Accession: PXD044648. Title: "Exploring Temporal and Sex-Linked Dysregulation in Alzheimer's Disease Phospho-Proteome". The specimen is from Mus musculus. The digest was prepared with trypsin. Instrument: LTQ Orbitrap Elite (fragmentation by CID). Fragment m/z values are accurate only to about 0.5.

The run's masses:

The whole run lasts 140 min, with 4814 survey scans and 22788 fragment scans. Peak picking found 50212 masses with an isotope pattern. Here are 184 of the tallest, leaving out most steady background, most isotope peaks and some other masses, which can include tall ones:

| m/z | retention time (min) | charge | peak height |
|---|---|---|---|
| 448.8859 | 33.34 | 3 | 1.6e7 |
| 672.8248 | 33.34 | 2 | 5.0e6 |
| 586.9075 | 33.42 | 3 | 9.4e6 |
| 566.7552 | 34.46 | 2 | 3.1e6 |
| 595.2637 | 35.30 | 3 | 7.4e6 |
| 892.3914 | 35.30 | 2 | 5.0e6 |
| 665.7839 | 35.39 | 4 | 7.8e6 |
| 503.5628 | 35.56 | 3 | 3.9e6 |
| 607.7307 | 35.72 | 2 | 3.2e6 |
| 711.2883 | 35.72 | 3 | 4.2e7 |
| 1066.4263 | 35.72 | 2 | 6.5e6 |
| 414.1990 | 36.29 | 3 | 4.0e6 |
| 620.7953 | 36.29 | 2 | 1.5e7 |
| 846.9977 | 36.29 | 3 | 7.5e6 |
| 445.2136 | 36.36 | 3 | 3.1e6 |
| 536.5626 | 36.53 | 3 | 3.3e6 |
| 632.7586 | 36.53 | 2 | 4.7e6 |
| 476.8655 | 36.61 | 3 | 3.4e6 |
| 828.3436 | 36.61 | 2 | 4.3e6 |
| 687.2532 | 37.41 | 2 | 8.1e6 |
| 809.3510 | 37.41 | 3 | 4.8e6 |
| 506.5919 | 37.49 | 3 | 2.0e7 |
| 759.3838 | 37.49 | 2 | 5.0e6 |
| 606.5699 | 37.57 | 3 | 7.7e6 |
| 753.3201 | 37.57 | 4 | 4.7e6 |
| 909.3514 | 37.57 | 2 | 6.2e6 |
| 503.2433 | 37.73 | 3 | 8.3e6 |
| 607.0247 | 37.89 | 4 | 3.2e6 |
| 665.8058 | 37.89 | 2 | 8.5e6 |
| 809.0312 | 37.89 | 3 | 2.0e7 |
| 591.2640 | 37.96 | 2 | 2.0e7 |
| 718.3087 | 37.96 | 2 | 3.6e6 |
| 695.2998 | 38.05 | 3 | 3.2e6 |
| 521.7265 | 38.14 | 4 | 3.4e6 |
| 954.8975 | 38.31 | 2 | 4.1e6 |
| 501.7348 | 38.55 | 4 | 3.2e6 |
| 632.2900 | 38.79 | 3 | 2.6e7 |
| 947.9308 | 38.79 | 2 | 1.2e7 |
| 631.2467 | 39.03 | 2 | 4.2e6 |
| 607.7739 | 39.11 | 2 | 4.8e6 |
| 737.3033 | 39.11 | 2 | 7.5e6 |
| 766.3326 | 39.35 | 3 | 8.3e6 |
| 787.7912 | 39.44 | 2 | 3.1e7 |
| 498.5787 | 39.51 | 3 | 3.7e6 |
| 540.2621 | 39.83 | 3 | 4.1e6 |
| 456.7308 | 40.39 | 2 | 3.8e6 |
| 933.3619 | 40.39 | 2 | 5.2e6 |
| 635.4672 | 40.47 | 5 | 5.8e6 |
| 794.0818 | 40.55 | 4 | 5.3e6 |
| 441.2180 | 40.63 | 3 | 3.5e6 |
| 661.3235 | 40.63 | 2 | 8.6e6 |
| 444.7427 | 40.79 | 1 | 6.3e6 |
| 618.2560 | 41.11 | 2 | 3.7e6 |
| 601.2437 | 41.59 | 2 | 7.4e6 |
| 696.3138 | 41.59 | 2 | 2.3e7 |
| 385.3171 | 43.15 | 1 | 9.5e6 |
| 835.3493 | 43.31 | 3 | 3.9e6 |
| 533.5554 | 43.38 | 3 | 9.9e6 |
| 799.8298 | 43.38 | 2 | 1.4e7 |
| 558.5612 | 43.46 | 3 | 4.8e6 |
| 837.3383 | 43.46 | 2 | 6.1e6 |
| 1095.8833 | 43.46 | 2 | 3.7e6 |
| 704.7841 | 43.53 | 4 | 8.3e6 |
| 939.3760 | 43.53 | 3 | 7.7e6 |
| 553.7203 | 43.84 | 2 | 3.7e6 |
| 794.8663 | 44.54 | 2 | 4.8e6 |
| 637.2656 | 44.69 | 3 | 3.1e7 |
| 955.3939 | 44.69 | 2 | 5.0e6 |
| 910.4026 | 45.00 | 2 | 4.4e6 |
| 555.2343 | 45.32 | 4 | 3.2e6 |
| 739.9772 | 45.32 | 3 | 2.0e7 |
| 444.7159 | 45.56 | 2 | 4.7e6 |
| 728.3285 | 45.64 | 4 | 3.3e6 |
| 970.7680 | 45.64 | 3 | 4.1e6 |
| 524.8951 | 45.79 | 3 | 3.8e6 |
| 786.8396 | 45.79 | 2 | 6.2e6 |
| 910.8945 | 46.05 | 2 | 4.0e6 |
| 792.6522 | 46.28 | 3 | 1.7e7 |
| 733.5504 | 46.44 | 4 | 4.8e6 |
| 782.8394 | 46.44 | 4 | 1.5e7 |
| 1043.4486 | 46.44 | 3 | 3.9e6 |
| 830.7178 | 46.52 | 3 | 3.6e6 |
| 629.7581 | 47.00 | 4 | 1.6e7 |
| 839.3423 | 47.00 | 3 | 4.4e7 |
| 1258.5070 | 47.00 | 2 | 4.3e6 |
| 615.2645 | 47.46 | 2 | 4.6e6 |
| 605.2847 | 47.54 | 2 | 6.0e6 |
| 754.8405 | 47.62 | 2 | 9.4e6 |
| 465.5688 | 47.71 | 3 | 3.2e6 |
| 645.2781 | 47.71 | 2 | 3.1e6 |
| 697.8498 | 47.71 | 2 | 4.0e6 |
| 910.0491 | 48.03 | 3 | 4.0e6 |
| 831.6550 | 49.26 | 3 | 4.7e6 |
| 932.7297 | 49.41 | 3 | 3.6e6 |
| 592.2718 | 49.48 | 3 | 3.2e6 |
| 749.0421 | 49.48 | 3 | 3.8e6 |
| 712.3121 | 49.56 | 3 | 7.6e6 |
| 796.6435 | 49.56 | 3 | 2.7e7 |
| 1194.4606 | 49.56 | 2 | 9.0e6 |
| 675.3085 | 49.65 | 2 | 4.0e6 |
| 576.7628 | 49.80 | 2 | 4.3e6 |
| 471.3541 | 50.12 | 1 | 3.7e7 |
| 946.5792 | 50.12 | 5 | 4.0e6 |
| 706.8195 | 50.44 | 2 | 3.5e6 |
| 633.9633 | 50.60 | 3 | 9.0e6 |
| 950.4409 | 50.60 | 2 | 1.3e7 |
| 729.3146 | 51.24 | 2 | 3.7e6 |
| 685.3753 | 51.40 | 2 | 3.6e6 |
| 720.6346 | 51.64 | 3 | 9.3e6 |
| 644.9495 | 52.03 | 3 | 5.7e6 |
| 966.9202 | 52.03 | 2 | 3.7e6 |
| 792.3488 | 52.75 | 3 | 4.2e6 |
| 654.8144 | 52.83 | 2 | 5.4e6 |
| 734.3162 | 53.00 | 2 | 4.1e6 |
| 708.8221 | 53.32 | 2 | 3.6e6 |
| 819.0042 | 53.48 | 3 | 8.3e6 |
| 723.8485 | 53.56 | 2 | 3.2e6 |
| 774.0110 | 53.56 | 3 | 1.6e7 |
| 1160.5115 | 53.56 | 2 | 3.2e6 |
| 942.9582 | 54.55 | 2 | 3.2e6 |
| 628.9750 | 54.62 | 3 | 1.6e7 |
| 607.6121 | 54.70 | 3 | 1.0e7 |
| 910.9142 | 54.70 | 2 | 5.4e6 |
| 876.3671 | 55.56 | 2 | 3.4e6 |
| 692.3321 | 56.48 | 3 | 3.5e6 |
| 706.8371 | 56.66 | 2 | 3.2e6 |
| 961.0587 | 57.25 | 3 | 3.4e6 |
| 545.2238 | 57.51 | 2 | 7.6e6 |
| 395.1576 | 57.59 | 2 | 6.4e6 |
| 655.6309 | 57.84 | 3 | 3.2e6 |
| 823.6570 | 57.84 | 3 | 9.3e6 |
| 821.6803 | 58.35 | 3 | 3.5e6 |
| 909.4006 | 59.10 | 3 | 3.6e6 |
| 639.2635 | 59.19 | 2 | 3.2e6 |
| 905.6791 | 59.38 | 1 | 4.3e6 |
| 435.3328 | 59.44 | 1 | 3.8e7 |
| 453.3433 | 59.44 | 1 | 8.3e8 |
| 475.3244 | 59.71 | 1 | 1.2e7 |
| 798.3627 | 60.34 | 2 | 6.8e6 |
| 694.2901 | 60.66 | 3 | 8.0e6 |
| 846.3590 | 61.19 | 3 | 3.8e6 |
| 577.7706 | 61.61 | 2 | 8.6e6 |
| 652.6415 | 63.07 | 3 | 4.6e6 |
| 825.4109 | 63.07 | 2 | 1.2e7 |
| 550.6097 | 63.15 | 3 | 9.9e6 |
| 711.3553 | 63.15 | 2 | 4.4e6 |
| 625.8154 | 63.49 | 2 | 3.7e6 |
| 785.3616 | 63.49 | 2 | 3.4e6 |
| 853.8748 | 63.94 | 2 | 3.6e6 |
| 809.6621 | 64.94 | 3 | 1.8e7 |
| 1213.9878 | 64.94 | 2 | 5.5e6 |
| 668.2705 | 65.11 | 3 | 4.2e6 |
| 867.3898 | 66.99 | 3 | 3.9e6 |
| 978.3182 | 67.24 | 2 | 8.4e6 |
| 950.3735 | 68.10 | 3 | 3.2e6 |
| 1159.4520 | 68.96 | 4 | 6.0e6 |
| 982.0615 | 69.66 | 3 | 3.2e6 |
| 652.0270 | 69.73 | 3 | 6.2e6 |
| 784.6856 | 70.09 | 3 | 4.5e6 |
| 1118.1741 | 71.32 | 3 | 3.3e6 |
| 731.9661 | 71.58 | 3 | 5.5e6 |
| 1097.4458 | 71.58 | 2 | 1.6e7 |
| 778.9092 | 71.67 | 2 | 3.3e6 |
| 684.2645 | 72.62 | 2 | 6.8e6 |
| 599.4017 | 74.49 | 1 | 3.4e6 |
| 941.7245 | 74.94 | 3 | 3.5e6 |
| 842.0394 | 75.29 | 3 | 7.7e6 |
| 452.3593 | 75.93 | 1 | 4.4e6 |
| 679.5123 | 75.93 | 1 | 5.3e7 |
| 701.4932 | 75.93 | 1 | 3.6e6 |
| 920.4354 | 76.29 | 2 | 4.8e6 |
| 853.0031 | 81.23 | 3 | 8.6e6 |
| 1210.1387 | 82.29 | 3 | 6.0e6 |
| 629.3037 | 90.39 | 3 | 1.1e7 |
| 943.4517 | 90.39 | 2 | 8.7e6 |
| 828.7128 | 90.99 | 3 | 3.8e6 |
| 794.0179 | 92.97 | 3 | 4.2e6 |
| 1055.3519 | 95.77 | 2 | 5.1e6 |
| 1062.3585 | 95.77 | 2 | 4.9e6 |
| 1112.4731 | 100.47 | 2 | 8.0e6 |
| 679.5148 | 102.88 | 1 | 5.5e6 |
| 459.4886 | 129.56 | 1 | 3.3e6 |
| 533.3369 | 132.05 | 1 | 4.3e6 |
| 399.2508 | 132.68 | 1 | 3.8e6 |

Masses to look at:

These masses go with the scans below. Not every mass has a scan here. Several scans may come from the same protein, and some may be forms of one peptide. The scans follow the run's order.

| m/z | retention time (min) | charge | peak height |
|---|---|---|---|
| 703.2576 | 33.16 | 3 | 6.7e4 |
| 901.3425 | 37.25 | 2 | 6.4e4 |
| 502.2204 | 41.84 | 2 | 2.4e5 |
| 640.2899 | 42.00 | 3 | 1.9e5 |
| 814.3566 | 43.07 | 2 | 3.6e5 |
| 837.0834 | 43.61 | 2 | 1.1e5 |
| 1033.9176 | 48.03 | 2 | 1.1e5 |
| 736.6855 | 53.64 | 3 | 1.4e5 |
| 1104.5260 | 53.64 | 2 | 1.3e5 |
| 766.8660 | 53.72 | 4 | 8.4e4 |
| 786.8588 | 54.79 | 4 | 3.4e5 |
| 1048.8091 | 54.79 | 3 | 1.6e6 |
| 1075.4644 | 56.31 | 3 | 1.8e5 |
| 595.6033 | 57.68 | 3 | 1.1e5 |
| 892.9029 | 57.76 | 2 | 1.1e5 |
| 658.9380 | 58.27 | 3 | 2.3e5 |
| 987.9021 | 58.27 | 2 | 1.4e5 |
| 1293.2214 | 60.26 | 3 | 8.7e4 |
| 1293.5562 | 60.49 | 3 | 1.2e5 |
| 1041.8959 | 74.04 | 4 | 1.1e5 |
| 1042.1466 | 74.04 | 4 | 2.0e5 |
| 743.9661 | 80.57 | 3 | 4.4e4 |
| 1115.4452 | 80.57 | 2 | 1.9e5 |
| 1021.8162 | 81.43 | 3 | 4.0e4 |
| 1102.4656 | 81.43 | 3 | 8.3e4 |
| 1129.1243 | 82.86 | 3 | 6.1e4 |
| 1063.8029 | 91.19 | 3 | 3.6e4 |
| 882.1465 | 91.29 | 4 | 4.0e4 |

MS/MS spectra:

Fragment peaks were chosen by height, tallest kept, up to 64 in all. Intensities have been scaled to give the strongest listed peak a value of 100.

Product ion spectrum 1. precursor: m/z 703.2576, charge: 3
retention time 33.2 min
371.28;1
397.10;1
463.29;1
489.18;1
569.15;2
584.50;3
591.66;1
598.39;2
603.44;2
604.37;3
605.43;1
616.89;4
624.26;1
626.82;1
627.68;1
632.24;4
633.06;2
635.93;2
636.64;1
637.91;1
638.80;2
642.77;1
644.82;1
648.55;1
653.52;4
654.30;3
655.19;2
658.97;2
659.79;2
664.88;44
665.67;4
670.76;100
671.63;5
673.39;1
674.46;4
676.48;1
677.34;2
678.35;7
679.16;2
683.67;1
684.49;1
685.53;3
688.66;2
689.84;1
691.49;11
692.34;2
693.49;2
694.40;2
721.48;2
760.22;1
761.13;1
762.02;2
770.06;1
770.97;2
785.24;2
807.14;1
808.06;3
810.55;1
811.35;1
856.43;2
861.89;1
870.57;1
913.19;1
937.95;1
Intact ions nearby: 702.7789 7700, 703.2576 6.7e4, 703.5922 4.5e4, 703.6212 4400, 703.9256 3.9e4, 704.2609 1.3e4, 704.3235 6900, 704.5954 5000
Possible identities:
  DSGHGDSEQGDS[Phospho]DHDVTNR | probable, 95%
Assigned peaks: y_5 = 604.37; y_18(3+) = 664.88; y_13-98(2+) = 721.48; parent-98(3+) = 670.76; y_5 M+1 = 605.43

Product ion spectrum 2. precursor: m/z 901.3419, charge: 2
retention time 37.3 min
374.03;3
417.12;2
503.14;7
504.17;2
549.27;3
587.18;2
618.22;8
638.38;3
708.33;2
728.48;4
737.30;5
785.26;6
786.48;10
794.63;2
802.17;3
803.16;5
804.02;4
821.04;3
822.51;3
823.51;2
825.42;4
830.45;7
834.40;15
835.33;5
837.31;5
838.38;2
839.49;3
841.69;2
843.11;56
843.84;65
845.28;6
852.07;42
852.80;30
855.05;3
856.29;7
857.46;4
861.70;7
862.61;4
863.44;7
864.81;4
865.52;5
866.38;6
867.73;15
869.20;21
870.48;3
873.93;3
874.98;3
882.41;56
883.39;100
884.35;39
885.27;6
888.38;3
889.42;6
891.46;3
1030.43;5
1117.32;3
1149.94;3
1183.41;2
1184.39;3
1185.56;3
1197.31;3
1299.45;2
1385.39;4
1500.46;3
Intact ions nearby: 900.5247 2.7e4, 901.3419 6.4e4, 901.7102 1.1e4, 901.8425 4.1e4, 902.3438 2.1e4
Possible identities:
  TEADSTS[Phospho]EGPEDEAQR | likely, 75%
  TEADST[Phospho]SEGPEDEAQR | unlikely, 15%
  TEADS[Phospho]TSEGPEDEAQR | unlikely, 5%
The fragments leave the site open.
Assigned peaks (first sequence): y_3 = 374.03; y_4 = 503.14; y_5 = 618.22; y_9 = 1030.43; y_10 = 1197.31; y_12 = 1385.39; y_13 = 1500.46; y_14(2+) = 786.48; b_4 = 417.12; b_11 = 1184.39; b_12 = 1299.45; b_6-18 = 587.18; b_8-98 = 803.16; b_8-18 or y_8-18 = 883.39; parent-98(2+) = 852.07

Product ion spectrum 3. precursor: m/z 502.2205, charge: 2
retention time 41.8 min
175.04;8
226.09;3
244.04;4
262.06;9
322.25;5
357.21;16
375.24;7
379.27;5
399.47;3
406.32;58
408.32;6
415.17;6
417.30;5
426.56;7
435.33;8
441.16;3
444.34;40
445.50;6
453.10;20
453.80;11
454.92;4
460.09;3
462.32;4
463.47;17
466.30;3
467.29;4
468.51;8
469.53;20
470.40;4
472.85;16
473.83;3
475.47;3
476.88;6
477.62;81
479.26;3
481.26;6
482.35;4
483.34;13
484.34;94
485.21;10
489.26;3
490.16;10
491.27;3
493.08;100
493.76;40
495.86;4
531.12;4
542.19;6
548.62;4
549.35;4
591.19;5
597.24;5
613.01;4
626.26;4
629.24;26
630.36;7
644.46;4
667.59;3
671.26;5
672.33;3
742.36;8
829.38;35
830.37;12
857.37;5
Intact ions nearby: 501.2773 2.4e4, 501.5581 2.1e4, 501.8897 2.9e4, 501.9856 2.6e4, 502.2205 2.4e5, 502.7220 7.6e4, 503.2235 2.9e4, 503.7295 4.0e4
Possible identities:
  SSS[Phospho]ISSIDK | likely, 65%
  SSSISS[Phospho]IDK | unlikely, 20%
  SSSIS[Phospho]SIDK | unlikely, 10%
The fragments leave the site open.
Assigned peaks (first sequence): y_2 = 262.06; y_3 = 375.24; y_4 = 462.32; y_5 = 549.35; y_7 = 829.38; b_2 = 175.04; b_5 = 542.19; b_6 = 629.24; b_7 = 742.36; b_8 = 857.37; y_7-18(2+) = 406.32; b_3-98 = 244.04; b_4-98 or y_3-18 = 357.21; parent-98(2+) = 453.10; parent-18(2+) = 493.08; b_6 M+1 = 630.36; y_7 M+1 = 830.37

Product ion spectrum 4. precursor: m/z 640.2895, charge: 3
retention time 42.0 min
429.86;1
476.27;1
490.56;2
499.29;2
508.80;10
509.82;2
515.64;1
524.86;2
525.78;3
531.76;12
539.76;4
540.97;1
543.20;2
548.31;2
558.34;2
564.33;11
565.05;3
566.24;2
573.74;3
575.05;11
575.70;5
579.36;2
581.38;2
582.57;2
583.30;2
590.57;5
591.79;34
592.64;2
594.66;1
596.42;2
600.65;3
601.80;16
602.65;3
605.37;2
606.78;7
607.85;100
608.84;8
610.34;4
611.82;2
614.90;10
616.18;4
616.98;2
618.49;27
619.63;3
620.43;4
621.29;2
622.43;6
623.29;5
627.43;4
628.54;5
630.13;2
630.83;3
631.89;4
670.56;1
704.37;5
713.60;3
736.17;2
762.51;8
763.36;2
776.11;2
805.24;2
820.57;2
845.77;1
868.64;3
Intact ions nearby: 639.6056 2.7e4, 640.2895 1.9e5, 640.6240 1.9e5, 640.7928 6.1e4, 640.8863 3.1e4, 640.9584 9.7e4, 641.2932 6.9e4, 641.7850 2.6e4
Possible identities:
  LDS[Phospho]PSRS[Phospho]PSKVEVTEK | probable, 90%
  LDS[Phospho]PSRSPS[Phospho]KVEVTEK | unlikely, 5%
The fragments leave the site open.
Assigned peaks (first sequence): y_6 = 704.37; y_14(3+) = 564.33; b_15(3+) = 591.79; y_14-98(3+) = 531.76; y_9(2+) or y_13(3+) = 508.80; parent-98(3+) = 607.85

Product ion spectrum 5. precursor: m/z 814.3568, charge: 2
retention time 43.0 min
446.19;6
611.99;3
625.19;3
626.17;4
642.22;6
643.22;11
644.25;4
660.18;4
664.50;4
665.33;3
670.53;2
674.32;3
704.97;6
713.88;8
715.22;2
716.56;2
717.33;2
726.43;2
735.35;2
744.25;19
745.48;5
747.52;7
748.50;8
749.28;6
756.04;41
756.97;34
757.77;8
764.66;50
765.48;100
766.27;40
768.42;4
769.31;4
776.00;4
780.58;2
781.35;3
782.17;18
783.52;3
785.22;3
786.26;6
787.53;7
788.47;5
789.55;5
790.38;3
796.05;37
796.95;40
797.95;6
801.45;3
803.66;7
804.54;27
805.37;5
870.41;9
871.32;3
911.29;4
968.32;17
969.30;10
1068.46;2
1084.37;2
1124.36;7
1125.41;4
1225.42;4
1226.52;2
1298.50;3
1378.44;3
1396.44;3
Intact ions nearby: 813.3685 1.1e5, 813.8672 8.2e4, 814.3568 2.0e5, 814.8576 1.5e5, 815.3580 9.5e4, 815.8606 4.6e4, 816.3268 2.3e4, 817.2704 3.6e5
Possible identities:
  NSSNTGVGS[Phospho]PSNTIGR | likely, 75%
  NSSNTGVGSPS[Phospho]NTIGR | unlikely, 20%
The fragments leave the site open.
Assigned peaks (first sequence): y_4 = 446.19; y_7 = 744.25; y_8 = 911.29; y_9 = 968.32; y_11 = 1124.36; y_12 = 1225.42; y_14(2+) = 713.88; b_7 = 660.18; b_11 = 1068.46; b_14 = 1396.44; y_9-98 = 870.41; b_7-18 = 642.22; b_7-17 = 643.22; b_9-98 = 786.26; b_12-98 = 1084.37; b_14-98 = 1298.50; b_14-18 = 1378.44; parent-98(2+) = 765.48; b_7-17 M+1 = 644.25; y_9-98 M+1 = 871.32; y_11 M+1 = 1125.41; y_12 M+1 = 1226.52

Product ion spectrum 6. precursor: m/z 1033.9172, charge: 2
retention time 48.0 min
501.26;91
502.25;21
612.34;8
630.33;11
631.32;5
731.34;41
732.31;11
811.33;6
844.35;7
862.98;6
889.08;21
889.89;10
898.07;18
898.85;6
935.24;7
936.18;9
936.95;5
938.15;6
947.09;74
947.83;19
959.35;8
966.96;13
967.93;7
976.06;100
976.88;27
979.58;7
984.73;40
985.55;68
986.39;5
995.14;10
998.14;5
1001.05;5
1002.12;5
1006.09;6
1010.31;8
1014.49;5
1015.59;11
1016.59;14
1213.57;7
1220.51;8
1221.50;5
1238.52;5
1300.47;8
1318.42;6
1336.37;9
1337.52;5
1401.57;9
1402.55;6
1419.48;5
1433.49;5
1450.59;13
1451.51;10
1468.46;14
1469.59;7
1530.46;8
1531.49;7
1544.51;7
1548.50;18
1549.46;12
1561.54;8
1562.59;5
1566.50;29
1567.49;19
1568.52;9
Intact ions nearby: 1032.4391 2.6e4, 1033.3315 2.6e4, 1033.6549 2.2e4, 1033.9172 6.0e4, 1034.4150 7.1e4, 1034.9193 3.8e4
Possible identities:
  SSPAYC[Carbamidomethyl]TSS[Phospho]SDITEPEQK | possible, 45%
  SSPAYC[Carbamidomethyl]TSSS[Phospho]DITEPEQK | possible, 40%
  SSPAYC[Carbamidomethyl]TS[Phospho]SSDITEPEQK | unlikely, 10%
The fragments leave the site open.
Assigned peaks (first sequence): y_4 = 501.26; y_5 = 630.33; y_6 = 731.34; y_7 = 844.35; y_8 = 959.35; y_10 = 1213.57; y_11 = 1300.47; y_12 = 1401.57; y_13 = 1561.54; y_14(2+) = 862.98; y_16(2+) = 947.09; b_12 = 1336.37; b_14 = 1566.50; y_5-18 = 612.34; y_13-17 = 1544.51; b_10-98 = 1010.31; b_12-98 = 1238.52; b_12-18 = 1318.42; b_13-18 = 1419.48; b_14-98 = 1468.46; b_14-18 = 1548.50; parent-98(2+) = 984.73; y_4 M+1 = 502.25; y_5 M+1 = 631.32; y_6 M+1 = 732.31; b_12 M+1 = 1337.52; y_12 M+1 = 1402.55; b_14-98 M+1 = 1469.59; b_14-18 M+1 = 1549.46; y_13 M+1 = 1562.59; b_14 M+1 = 1567.49

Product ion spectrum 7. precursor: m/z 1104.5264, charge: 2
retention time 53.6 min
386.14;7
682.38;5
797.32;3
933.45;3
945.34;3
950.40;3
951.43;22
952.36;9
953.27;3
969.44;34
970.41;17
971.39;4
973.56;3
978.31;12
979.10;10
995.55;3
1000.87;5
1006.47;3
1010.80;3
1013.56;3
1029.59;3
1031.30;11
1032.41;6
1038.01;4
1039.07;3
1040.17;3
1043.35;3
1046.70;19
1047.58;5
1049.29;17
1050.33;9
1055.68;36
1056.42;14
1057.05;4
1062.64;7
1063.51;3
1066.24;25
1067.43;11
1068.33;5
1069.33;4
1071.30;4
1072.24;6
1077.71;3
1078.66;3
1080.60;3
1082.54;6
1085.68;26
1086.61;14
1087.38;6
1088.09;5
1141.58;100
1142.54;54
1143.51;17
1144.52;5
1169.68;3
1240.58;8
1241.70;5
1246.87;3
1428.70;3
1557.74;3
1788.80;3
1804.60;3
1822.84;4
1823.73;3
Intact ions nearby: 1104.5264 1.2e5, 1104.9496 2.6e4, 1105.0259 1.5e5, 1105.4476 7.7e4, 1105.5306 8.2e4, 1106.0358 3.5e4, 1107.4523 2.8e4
Possible identities:
  AT[Phospho]PATEESTVPATQSSALPAAK | probable, 85%
  ATPAT[Phospho]EESTVPATQSSALPAAK | unlikely, 5%
The fragments leave the site open.
Assigned peaks (first sequence): y_4 = 386.14; y_10 = 973.56; y_12 = 1141.58; y_13 = 1240.58; y_15 = 1428.70; y_16 = 1557.74; y_20(2+) = 978.31; b_18 = 1822.84; b_7-98 = 682.38; b_9-18 = 950.40; b_10-98 = 969.44; b_10-18 = 1049.29; b_11-98 = 1066.24; b_18-18 = 1804.60; parent-98(2+) = 1055.68; b_10-98 M+1 = 970.41; b_10-18 M+1 = 1050.33; y_12 M+1 = 1142.54; y_13 M+1 = 1241.70; b_18 M+1 = 1823.73

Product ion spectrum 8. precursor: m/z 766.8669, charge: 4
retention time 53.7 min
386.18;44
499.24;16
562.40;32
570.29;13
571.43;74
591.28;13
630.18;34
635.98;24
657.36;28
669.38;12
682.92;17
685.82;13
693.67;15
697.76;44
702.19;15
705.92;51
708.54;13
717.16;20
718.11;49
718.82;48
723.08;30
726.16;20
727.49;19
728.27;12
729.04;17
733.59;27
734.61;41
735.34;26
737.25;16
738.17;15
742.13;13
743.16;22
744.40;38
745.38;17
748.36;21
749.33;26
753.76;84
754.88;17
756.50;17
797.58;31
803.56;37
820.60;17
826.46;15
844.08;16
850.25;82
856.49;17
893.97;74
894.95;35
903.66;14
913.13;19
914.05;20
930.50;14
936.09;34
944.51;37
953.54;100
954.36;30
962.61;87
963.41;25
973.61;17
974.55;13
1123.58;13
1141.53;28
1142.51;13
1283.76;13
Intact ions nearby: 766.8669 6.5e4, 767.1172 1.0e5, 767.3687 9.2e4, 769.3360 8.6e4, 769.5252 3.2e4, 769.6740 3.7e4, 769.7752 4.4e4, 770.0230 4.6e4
Possible identities:
  SAT[Phospho]PATDGRATPATEESTVPATQSSALPAAK | unlikely, 30%
  SATPATDGRAT[Phospho]PATEESTVPATQSSALPAAK | unlikely, 20%
  S[Phospho]ATPATDGRATPATEESTVPATQSSALPAAK | unlikely, 15%
  SATPATDGRATPATEES[Phospho]TVPATQSSALPAAK | unlikely, 15%
  something unlisted | unlikely, 20%
The fragments leave the site open.
Assigned peaks (first sequence): y_4 = 386.18; y_5 = 499.24; y_6 = 570.29; y_7 = 657.36; y_8 = 744.40; y_10 = 973.61; y_12 = 1141.53; y_12(2+) = 571.43; y_17(2+) = 844.08; b_18(2+) = 913.13; b_19(2+) = 962.61; b_26(2+) = 1283.76; y_12-18 = 1123.58; b_19-18(2+) = 953.54; y_8 M+1 = 745.38; y_10 M+1 = 974.55

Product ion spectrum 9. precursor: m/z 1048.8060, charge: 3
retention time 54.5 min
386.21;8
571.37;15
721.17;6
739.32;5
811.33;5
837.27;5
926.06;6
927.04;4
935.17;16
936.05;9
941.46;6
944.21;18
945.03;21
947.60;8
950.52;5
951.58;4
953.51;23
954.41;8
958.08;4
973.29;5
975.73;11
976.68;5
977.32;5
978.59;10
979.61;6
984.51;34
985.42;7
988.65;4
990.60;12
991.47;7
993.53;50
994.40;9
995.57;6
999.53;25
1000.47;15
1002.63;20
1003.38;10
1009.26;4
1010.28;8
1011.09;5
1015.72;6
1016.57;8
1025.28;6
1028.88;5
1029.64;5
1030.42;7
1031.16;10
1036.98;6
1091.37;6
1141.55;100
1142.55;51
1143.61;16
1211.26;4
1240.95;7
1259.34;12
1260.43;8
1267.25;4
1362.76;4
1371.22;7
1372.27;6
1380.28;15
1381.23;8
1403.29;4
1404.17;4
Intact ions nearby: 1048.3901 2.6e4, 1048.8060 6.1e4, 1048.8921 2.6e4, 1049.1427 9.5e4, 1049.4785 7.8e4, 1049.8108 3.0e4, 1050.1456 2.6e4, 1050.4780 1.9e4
Possible identities:
  SAT[Phospho]PATDGRAT[Phospho]PATEESTVPATQSSALPAAK | unlikely, 25%
  S[Phospho]ATPATDGRAT[Phospho]PATEESTVPATQSSALPAAK | unlikely, 25%
  S[Phospho]AT[Phospho]PATDGRATPATEESTVPATQSSALPAAK | unlikely, 10%
  SAT[Phospho]PAT[Phospho]DGRATPATEESTVPATQSSALPAAK | unlikely, 5%
  something unlisted | unlikely, 35%
The fragments leave the site open.
Assigned peaks (first sequence): y_4 = 386.21; y_12 = 1141.55; y_12(2+) = 571.37; y_20(2+) = 978.59; y_24(2+) = 1211.26; y_28(2+) = 1403.29; b_19(2+) = 1002.63; b_27(2+) = 1380.28; b_11-98 = 1091.37; b_19-18(2+) = 993.53; b_18-18(2+) or b_18-17(2+) = 944.21; y_12 M+1 = 1142.55

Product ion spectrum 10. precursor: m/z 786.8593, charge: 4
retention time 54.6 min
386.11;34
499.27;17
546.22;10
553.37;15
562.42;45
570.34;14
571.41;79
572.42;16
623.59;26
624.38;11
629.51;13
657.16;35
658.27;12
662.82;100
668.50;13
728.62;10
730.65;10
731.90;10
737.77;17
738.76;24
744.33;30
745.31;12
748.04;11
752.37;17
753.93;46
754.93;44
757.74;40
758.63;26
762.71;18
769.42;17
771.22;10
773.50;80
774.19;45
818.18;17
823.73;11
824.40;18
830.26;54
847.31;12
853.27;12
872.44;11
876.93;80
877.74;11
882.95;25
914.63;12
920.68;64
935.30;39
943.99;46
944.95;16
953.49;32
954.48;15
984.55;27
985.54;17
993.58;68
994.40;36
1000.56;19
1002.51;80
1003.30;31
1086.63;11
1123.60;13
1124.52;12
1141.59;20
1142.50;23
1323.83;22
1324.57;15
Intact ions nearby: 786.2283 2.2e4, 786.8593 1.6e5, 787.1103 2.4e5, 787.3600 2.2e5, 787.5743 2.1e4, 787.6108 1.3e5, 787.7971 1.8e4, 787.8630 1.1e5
Possible identities:
  SAT[Phospho]PATDGRAT[Phospho]PATEESTVPATQSSALPAAK | unlikely, 25%
  S[Phospho]AT[Phospho]PATDGRATPATEESTVPATQSSALPAAK | unlikely, 10%
  S[Phospho]ATPATDGRAT[Phospho]PATEESTVPATQSSALPAAK | unlikely, 10%
  SAT[Phospho]PAT[Phospho]DGRATPATEESTVPATQSSALPAAK | unlikely, 5%
  something unlisted | possible, 50%
The fragments leave the site open.
Assigned peaks (first sequence): y_4 = 386.11; y_5 = 499.27; y_6 = 570.34; y_7 = 657.16; y_8 = 744.33; y_9 = 872.44; y_12 = 1141.59; y_12(2+) = 571.41; b_19(2+) = 1002.51; b_21(2+) = 1086.63; y_12-18 = 1123.60; y_14-17 = 1324.57; b_11-98(2+) = 546.22; b_17-98(2+) = 853.27; parent-98(4+) = 762.71; y_7 M+1 = 658.27

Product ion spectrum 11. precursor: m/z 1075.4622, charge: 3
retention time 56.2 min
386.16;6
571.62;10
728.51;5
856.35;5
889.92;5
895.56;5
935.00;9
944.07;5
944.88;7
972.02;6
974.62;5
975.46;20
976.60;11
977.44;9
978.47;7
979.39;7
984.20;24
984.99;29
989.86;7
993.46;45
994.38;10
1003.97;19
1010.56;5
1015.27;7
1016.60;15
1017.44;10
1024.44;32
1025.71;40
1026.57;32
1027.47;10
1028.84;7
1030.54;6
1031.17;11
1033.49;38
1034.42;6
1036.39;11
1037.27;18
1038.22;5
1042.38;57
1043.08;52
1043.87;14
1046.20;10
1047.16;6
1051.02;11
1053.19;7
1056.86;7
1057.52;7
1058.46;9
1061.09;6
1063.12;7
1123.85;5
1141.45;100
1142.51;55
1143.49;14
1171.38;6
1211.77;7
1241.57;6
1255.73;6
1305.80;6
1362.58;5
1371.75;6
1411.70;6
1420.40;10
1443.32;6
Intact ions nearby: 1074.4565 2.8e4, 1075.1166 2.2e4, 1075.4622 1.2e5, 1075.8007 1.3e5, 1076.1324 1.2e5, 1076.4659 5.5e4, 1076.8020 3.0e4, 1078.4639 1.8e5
Possible identities:
  S[Phospho]AT[Phospho]PATDGRAT[Phospho]PATEESTVPATQSSALPAAK | unlikely, 15%
  SAT[Phospho]PAT[Phospho]DGRAT[Phospho]PATEESTVPATQSSALPAAK | unlikely, 10%
  S[Phospho]ATPAT[Phospho]DGRAT[Phospho]PATEESTVPATQSSALPAAK | unlikely, 5%
  something unlisted | likely, 70%
The fragments leave the site open.
Assigned peaks (first sequence): y_4 = 386.16; y_12 = 1141.45; y_12(2+) = 571.62; b_19(2+) = 1042.38; y_27-98(2+) = 1305.80; b_11-98 = 1171.38; b_16-18(2+) = 889.92; b_18-98(2+) = 944.07; b_19-18(2+) = 1033.49; b_18-18(2+) or b_18-17(2+) = 984.20; b_27(2+) or b_13-17 = 1420.40; parent-98(3+) = 1043.08; y_12 M+1 = 1142.51

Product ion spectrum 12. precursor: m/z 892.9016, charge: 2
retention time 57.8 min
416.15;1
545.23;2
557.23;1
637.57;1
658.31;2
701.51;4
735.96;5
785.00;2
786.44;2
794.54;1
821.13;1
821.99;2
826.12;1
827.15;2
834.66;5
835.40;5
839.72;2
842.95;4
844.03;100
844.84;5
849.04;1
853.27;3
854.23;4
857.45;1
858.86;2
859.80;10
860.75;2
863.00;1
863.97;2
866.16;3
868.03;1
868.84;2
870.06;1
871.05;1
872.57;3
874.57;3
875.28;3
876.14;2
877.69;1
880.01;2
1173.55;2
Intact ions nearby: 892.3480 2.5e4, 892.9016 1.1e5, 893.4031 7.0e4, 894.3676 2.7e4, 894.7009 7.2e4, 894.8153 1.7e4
Possible identities:
  SES[Phospho]LDEEEKLELQR | probable, 95%
Assigned peaks: y_11(2+) = 701.51; y_12(2+) = 785.00; y_12-98(2+) = 735.96; parent-98(2+) = 844.03

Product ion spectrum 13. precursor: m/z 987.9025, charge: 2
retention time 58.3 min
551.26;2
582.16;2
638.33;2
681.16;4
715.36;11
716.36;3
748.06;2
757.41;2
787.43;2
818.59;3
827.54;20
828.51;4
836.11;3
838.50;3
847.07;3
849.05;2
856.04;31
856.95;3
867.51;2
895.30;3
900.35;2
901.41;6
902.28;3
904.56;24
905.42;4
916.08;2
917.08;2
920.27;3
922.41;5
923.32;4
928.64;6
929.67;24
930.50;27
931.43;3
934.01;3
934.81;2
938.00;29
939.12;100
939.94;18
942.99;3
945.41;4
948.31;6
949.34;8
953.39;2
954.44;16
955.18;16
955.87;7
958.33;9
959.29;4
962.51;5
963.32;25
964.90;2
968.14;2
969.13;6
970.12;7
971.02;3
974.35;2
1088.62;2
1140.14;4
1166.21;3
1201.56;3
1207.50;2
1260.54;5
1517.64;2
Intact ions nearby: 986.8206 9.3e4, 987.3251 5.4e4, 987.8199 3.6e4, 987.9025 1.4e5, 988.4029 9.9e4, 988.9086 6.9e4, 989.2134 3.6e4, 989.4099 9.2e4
Possible identities:
  S[Phospho]PGHEGEGGGEWPGISGER | probable, 90%
Assigned peaks: y_7 = 715.36; y_8 = 901.41; y_12 = 1201.56; y_16(2+) = 827.54; y_17(2+) = 856.04; y_18(2+) = 904.56; b_10 = 945.41; b_12 = 1260.54; b_17-98(2+) = 787.43; parent-98(2+) = 939.12; y_7 M+1 = 716.36; y_8 M+1 = 902.28

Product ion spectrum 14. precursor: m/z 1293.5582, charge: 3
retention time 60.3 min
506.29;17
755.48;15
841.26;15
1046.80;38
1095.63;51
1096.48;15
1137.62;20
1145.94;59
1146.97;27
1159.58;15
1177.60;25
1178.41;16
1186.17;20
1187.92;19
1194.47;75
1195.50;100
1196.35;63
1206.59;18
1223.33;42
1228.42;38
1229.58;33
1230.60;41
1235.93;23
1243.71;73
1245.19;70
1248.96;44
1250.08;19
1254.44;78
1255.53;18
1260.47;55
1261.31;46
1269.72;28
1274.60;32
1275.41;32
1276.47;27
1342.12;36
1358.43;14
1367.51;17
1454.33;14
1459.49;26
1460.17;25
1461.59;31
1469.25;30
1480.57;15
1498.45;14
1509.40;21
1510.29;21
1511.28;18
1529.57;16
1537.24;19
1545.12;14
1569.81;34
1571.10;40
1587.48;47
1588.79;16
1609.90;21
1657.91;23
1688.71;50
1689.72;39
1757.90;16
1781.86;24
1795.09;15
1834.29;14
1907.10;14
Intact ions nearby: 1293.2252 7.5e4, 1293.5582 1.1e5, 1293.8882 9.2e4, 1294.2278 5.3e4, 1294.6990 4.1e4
Possible identities:
  SATPATDGSATPATDGSVTPATDGS[Phospho]ITPATDGS[Phospho]VTPATDR via the M+1 peak | unlikely, 10%
  SATPATDGSATPATDGSVTPATDGS[Phospho]ITPATDGSVT[Phospho]PATDR via the M+1 peak | unlikely, 10%
  SATPATDGSATPATDGSVTPATDGSIT[Phospho]PATDGS[Phospho]VTPATDR via the M+1 peak | unlikely, 10%
  SATPATDGSATPATDGSVTPATDGSIT[Phospho]PATDGSVT[Phospho]PATDR via the M+1 peak | unlikely, 5%
  something unlisted | likely, 65%
The fragments leave the site open.
Assigned peaks (first sequence): y_13 = 1367.51; y_20(2+) = 1046.80; y_21(2+) = 1095.63; y_22(2+) = 1145.94; y_23(2+) = 1195.50; y_29(2+) = 1459.49; b_18 = 1587.48; b_19 = 1688.71; b_34(2+) = 1609.90; b_38(2+) = 1795.09; y_13-98 = 1269.72; b_10-18 = 841.26; parent-98(3+) = 1260.47; b_19 M+1 = 1689.72

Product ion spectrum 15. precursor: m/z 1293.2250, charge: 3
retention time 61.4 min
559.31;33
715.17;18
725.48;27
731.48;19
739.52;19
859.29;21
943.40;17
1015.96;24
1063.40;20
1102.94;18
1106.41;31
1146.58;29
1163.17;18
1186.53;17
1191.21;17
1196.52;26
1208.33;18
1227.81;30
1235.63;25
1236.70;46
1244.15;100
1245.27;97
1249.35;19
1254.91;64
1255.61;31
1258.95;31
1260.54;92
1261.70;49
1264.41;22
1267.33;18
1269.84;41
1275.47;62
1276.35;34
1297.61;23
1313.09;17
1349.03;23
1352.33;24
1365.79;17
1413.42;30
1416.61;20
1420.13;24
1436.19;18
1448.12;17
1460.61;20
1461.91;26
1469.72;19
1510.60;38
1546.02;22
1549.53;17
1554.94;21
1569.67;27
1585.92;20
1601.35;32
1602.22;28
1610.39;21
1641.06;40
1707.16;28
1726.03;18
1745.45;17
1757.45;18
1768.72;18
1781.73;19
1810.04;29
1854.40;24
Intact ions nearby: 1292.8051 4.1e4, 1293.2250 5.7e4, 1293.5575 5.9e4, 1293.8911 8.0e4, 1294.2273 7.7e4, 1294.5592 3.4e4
Possible identities:
  SATPATDGSAT[Phospho]PATDGSVTPATDGSITPATDGSVT[Phospho]PATDR | unlikely, 15%
  SATPATDGSATPATDGSVT[Phospho]PATDGSITPATDGSVT[Phospho]PATDR | unlikely, 15%
  SATPATDGSATPATDGS[Phospho]VTPATDGSITPATDGSVT[Phospho]PATDR | unlikely, 10%
  S[Phospho]ATPATDGSATPATDGSVTPATDGSITPATDGSVT[Phospho]PATDR | unlikely, 10%
  something unlisted | possible, 50%
The fragments leave the site open.
Assigned peaks (first sequence): y_5 = 559.31; y_22(2+) = 1106.41; y_25(2+) = 1227.81; y_29(2+) = 1420.13; y_30(2+) = 1510.60; y_31(2+) = 1546.02; y_37(2+) = 1810.04; b_10 = 859.29; b_13 = 1208.33; b_19 = 1768.72; b_31(2+) = 1448.12; y_23-18(2+) = 1146.58; b_26-18(2+) = 1196.52; b_28-98(2+) = 1255.61; b_18-98 or b_34(2+) = 1569.67; y_35(2+) or y_17 = 1726.03; parent-98(3+) = 1260.54

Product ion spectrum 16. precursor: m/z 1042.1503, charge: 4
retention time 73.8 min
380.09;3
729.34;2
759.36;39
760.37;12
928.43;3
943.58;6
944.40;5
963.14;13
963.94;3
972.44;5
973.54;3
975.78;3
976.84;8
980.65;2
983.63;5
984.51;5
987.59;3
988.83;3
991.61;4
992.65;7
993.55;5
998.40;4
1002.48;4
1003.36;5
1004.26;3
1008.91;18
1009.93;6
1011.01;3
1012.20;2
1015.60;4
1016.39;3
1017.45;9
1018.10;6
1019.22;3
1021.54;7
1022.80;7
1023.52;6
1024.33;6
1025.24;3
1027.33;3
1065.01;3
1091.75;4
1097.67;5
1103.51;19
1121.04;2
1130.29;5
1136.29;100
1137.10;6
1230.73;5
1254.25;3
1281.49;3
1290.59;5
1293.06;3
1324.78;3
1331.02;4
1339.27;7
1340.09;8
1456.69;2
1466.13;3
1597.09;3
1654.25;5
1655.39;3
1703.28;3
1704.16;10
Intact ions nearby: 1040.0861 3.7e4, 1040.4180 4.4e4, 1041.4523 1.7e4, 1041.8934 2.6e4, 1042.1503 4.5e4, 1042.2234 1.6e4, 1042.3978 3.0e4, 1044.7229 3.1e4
Possible identities: none found

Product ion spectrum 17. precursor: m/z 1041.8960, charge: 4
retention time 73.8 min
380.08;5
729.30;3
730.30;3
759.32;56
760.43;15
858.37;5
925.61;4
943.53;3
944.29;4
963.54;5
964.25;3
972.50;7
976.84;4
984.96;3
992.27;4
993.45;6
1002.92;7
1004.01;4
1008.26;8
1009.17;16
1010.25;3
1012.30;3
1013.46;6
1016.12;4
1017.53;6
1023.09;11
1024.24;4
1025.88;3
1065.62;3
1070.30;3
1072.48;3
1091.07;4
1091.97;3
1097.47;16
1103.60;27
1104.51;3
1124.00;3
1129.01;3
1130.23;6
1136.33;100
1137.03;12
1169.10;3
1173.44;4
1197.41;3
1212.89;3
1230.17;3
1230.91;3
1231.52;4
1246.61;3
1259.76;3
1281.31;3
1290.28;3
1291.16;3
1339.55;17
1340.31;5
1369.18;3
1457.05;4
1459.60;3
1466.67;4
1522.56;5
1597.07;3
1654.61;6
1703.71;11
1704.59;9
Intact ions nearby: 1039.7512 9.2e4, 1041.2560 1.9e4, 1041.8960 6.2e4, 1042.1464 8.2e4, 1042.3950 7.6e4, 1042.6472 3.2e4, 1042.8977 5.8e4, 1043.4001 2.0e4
Possible identities:
  EETEYEYSGS[Phospho]EEEDDS[Phospho]HGEEGEPSSIMNVPGESTLR | unlikely, 20%
  EETEYEYS[Phospho]GSEEEDDS[Phospho]HGEEGEPSSIMNVPGESTLR | unlikely, 20%
  EETEYEYS[Phospho]GS[Phospho]EEEDDSHGEEGEPSSIMNVPGESTLR | unlikely, 20%
  EET[Phospho]EYEYSGSEEEDDS[Phospho]HGEEGEPSSIMNVPGESTLR | unlikely, 5%
  something unlisted | unlikely, 35%
The fragments leave the site open.
Assigned peaks (first sequence): y_7 = 759.32; y_8 = 858.37; y_9 = 972.50; y_10 = 1103.60; b_7 = 944.29; b_20(2+) = 1246.61; b_22(2+) = 1339.55; b_27(2+) = 1597.07; b_29(2+) = 1703.71; b_29(3+) = 1136.33; b_9-18 = 1070.30; b_20-98(2+) = 1197.41; b_22-98(2+) = 1290.28; b_29-98(2+) = 1654.61; y_7 M+1 = 760.43; y_10 M+1 = 1104.51

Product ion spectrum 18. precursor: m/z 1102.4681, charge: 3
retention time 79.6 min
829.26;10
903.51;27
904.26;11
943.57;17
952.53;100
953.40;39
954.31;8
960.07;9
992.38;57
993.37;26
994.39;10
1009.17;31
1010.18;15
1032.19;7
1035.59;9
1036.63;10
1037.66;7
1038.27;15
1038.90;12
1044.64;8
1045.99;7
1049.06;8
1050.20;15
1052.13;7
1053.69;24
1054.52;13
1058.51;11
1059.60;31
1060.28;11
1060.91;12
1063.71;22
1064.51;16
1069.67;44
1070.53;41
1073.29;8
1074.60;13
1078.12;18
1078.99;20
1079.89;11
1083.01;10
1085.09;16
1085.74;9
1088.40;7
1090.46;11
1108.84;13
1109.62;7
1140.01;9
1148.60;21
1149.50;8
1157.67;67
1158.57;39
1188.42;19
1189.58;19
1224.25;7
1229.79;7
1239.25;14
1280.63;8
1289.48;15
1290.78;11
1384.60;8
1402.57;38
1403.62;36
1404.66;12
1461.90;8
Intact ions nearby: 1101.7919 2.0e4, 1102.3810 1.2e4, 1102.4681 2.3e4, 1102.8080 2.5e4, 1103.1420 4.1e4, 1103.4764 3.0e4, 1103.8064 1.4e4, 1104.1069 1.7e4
Possible identities:
  HFTEQWYPVTLPTGS[Phospho]GGSGGMGSGGGGGSGGGSGGK | unlikely, 20%
  HFTEQWYPVTLPTGSGGS[Phospho]GGMGSGGGGGSGGGSGGK | unlikely, 20%
  HFTEQWYPVTLPTGSGGSGGMGSGGGGGS[Phospho]GGGSGGK | unlikely, 15%
  HFTEQWYPVTLPTGSGGSGGMGSGGGGGSGGGS[Phospho]GGK | unlikely, 15%
  something unlisted | unlikely, 30%
The fragments leave the site open.
Assigned peaks (first sequence): y_18 = 1280.63; y_25(2+) = 952.53; y_26(2+) = 1009.17; y_27(2+) = 1059.60; y_28(2+) = 1108.84; y_29(2+) = 1157.67; y_30(2+) = 1239.25; b_6 = 829.26; b_7 = 992.38; b_9 = 1188.42; b_10 = 1289.48; b_11 = 1402.57; b_11-18 = 1384.60; parent-98(3+) = 1069.67; b_7 M+1 = 993.37; b_11 M+1 = 1403.62

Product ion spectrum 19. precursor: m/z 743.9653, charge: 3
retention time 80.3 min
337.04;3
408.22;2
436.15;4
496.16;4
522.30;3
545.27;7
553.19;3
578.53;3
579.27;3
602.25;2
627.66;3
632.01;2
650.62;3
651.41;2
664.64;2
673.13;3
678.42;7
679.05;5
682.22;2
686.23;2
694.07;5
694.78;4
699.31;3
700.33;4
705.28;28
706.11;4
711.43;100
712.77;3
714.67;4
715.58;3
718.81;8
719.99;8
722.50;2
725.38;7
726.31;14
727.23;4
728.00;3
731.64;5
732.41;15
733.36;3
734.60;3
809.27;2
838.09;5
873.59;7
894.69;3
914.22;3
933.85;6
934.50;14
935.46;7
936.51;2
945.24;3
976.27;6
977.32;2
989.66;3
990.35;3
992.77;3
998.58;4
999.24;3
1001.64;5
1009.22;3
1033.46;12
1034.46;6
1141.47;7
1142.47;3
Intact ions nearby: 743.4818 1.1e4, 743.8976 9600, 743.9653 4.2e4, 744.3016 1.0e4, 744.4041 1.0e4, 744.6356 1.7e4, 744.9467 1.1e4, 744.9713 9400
Possible identities:
  [Gln->pyro-Glu]-QLHIEGAS[Phospho]LELS[Phospho]DDDTESK | confident, 98%
Assigned peaks: y_5 = 579.27; y_7 = 809.27; y_8 = 976.27; b_7 = 732.41; b_10 = 1141.47; b_16(2+) = 934.50; b_10-98(2+) = 522.30; b_13-98(2+) = 719.99; b_18-18(2+) = 1033.46; b_7 M+1 = 733.36; y_8 M+1 = 977.32; b_10 M+1 = 1142.47

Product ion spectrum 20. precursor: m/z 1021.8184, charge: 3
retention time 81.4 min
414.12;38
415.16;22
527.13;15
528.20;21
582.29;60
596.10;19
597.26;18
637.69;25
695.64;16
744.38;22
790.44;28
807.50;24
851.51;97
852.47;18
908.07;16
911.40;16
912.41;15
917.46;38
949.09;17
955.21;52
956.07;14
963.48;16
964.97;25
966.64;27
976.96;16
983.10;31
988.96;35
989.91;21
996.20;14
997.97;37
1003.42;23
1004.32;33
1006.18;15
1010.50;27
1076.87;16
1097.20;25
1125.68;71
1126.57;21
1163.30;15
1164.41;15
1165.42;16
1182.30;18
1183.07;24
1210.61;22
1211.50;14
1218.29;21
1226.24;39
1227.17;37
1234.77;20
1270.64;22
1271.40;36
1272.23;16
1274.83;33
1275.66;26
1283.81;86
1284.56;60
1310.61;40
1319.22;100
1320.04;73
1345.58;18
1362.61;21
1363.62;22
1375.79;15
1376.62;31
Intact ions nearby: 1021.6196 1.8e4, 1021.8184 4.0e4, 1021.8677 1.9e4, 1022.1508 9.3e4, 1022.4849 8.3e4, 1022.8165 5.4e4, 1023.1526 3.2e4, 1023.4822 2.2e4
Possible identities:
  SLLLADSNGYTNLPDVVQPSHS[Phospho]PTENSK | likely, 65%
  SLLLADSNGYTNLPDVVQPSHSPTENS[Phospho]K | unlikely, 15%
  SLLLADSNGYTNLPDVVQPS[Phospho]HSPTENSK | unlikely, 10%
  SLLLADSNGYTNLPDVVQPSHSPT[Phospho]ENSK | unlikely, 5%
The fragments leave the site open.
Assigned peaks (first sequence): y_10 = 1163.30; y_10(2+) = 582.29; y_15(2+) = 851.51; y_16(2+) = 908.07; y_17(2+) = 964.97; y_19(2+) = 1097.20; y_20(2+) = 1125.68; y_22(2+) = 1226.24; y_23(2+) = 1283.81; y_24(2+) = 1319.22; y_25(2+) = 1375.79; y_25(3+) = 917.46; y_26(3+) = 955.21; b_13 = 1362.61; y_7-98 = 744.38; y_18-98(2+) = 966.64; b_13-17 = 1345.58; y_23-98(2+) or b_23-18(2+) = 1234.77; parent-98(3+) = 988.96; b_13 M+1 = 1363.62

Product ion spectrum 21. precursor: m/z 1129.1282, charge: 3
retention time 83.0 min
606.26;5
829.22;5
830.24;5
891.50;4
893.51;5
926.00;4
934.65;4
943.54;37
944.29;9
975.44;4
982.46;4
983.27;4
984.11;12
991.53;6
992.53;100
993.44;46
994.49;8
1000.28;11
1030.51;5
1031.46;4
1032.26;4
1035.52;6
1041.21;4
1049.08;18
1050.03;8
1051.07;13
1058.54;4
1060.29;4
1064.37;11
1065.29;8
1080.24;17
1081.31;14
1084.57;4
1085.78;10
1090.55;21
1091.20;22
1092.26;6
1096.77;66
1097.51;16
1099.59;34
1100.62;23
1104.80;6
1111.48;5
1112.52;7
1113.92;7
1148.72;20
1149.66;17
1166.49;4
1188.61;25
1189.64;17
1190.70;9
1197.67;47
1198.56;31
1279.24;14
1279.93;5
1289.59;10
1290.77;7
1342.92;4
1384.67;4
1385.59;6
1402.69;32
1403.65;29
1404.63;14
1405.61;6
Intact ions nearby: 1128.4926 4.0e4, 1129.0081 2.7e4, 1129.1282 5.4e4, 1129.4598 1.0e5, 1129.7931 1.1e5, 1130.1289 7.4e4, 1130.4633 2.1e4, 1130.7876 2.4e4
Possible identities:
  HFTEQWYPVTLPTGSGGSGGMGSGGGGGS[Phospho]GGGS[Phospho]GGK | unlikely, 20%
  HFTEQWYPVTLPTGS[Phospho]GGS[Phospho]GGMGSGGGGGSGGGSGGK | unlikely, 10%
  HFTEQWYPVTLPTGS[Phospho]GGSGGMGS[Phospho]GGGGGSGGGSGGK | unlikely, 10%
  HFTEQWYPVTLPTGSGGS[Phospho]GGMGS[Phospho]GGGGGSGGGSGGK | unlikely, 10%
  something unlisted | possible, 50%
The fragments leave the site open.
Assigned peaks (first sequence): y_23(2+) = 893.51; y_26(2+) = 1049.08; y_27(2+) = 1099.59; y_29(2+) = 1197.67; y_30(2+) = 1279.24; b_9 = 1188.61; b_10 = 1289.59; b_11 = 1402.69; b_20(2+) = 1030.51; y_15-98 = 1097.51; y_26-98(2+) = 1000.28; y_27-18(2+) = 1090.55; b_7-17 = 975.44; b_11-18 = 1384.67; y_25-98(2+) or y_24(2+) = 943.54; y_25(2+) or b_7 = 992.53; y_29-98(2+) or y_28(2+) = 1148.72; parent-98(3+) = 1096.77; b_9 M+1 = 1189.64; b_10 M+1 = 1290.77; b_11 M+1 = 1403.65

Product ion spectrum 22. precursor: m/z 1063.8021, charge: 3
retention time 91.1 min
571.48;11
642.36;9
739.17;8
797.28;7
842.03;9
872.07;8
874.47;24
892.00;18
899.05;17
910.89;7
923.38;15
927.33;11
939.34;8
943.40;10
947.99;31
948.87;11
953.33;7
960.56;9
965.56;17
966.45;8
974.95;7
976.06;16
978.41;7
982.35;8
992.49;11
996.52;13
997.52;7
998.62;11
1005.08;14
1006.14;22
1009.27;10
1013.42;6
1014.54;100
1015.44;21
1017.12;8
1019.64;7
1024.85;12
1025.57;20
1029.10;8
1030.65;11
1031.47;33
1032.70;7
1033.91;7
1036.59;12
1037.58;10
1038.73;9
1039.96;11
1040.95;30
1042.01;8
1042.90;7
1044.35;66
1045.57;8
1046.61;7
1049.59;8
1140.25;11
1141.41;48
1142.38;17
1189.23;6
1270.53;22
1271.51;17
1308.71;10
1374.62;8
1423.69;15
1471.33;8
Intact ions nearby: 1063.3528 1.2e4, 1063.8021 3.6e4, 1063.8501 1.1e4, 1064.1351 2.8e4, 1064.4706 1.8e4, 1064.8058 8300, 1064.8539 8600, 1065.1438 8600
Possible identities:
  DVLDIEQFS[Phospho]T[Phospho]VKGVDLEPTDQDFYQK | probable, 90%
Assigned peaks: y_7 = 943.40; y_8 = 1044.35; y_9 = 1141.41; y_9(2+) = 571.48; y_10 = 1270.53; y_15(2+) = 892.00; y_19(2+) = 1189.23; y_24(3+) = 992.49; b_14-98(2+) = 797.28; b_17-98(2+) = 976.06; b_16(2+) or b_8 = 960.56; b_17(2+) or b_18-98(2+) = 1024.85; parent-98(3+) = 1031.47; y_9 M+1 = 1142.38; y_10 M+1 = 1271.51

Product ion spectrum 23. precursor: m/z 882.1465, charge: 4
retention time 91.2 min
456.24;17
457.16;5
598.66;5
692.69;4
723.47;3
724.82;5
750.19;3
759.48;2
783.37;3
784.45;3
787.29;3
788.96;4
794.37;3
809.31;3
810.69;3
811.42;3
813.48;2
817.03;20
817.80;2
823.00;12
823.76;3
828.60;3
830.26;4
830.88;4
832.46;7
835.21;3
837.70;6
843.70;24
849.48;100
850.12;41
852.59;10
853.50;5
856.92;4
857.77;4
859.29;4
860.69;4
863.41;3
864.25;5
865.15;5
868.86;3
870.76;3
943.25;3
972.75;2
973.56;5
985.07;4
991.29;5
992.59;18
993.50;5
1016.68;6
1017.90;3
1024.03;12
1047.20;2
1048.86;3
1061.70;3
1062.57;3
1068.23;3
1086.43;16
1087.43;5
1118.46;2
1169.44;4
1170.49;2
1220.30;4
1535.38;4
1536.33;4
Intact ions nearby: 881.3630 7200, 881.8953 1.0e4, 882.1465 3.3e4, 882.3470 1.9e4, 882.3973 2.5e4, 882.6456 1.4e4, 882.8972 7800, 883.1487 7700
Possible identities:
  LQC[Carbamidomethyl]DVEDIITPEPETS[Phospho]PPFPDLS[Phospho]SQLPPSR via the M+1 peak | unlikely, 25%
  LQC[Carbamidomethyl]DVEDIITPEPETS[Phospho]PPFPDLSS[Phospho]QLPPSR via the M+1 peak | unlikely, 20%
  LQC[Carbamidomethyl]DVEDIIT[Phospho]PEPETS[Phospho]PPFPDLSSQLPPSR via the M+1 peak | unlikely, 15%
  LQC[Carbamidomethyl]DVEDIIT[Phospho]PEPETSPPFPDLS[Phospho]SQLPPSR via the M+1 peak | unlikely, 10%
  something unlisted | unlikely, 30%
The fragments leave the site open.
Assigned peaks (first sequence): y_4 = 456.24; y_7 = 784.45; b_8 = 973.56; b_9 = 1086.43; y_15-98(2+) = 843.70; y_4 M+1 = 457.16; b_9 M+1 = 1087.43

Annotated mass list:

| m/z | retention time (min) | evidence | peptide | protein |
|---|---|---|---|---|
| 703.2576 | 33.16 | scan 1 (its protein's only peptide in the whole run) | DSGHGDSEQGDS[Phospho]DHDVTNR | Pcdh10 (rests on one peptide) |
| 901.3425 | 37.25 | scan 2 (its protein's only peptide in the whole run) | TEADSTS[Phospho]EGPEDEAQR (site uncertain) | Inf2 (rests on one peptide) |
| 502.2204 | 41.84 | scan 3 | SSS[Phospho]ISSIDK (site uncertain) | Stxbp5l |
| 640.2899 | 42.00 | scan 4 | LDS[Phospho]PSRS[Phospho]PSKVEVTEK (site uncertain) | C2cd2l |
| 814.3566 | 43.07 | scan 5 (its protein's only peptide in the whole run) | NSSNTGVGS[Phospho]PSNTIGR (site uncertain) | Clasp1 (rests on one peptide) |
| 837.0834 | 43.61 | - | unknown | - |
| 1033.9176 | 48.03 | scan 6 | SSPAYC[Carbamidomethyl]TSS[Phospho]SDITEPEQK (site uncertain) | Syngap1 |
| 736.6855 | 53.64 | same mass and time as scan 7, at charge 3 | AT[Phospho]PATEESTVPATQSSALPAAK (site uncertain) | Camkv |
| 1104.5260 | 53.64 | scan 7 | AT[Phospho]PATEESTVPATQSSALPAAK (site uncertain) | Camkv |
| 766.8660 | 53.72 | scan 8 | SAT[Phospho]PATDGRATPATEESTVPATQSSALPAAK (only a guess) | Camkv, if the peptide is right |
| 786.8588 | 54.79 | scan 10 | SAT[Phospho]PATDGRAT[Phospho]PATEESTVPATQSSALPAAK (only a guess) | Camkv, if the peptide is right |
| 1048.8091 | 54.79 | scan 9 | SAT[Phospho]PATDGRAT[Phospho]PATEESTVPATQSSALPAAK (only a guess) | Camkv, if the peptide is right |
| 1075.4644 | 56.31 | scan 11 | S[Phospho]AT[Phospho]PATDGRAT[Phospho]PATEESTVPATQSSALPAAK (only a guess) | Camkv, if the peptide is right |
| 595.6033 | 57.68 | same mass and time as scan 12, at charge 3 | SES[Phospho]LDEEEKLELQR | Arpp21 |
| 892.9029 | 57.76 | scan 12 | SES[Phospho]LDEEEKLELQR | Arpp21 |
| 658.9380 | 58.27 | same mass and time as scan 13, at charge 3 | S[Phospho]PGHEGEGGGEWPGISGER | Lmtk3 |
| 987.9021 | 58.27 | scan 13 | S[Phospho]PGHEGEGGGEWPGISGER | Lmtk3 |
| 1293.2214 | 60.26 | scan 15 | SATPATDGSAT[Phospho]PATDGSVTPATDGSITPATDGSVT[Phospho]PATDR (only a guess) | Camkv, if the peptide is right |
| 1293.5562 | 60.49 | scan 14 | SATPATDGSATPATDGSVTPATDGS[Phospho]ITPATDGS[Phospho]VTPATDR via the M+1 peak (only a guess) | Camkv, if the peptide is right |
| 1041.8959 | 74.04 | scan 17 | EETEYEYSGS[Phospho]EEEDDS[Phospho]HGEEGEPSSIMNVPGESTLR (only a guess) | Mink1, if the peptide is right |
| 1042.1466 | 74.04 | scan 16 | unknown | - |
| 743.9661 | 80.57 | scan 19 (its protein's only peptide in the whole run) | [Gln->pyro-Glu]-QLHIEGAS[Phospho]LELS[Phospho]DDDTESK | Myh10 (rests on one peptide) |
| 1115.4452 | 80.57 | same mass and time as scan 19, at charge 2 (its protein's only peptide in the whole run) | [Gln->pyro-Glu]-QLHIEGAS[Phospho]LELS[Phospho]DDDTESK | Myh10 (rests on one peptide) |
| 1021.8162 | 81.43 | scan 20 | SLLLADSNGYTNLPDVVQPSHS[Phospho]PTENSK (site uncertain) | Mink1 |
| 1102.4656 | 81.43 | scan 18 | HFTEQWYPVTLPTGS[Phospho]GGSGGMGSGGGGGSGGGSGGK (only a guess) | Syngap1, if the peptide is right |
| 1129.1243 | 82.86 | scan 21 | HFTEQWYPVTLPTGSGGSGGMGSGGGGGS[Phospho]GGGS[Phospho]GGK (only a guess) | Syngap1, if the peptide is right |
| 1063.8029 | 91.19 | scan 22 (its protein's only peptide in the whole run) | DVLDIEQFS[Phospho]T[Phospho]VKGVDLEPTDQDFYQK | Grk6 (rests on one peptide) |
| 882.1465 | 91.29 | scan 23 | LQC[Carbamidomethyl]DVEDIITPEPETS[Phospho]PPFPDLS[Phospho]SQLPPSR via the M+1 peak (only a guess) | Stxbp5l, if the peptide is right |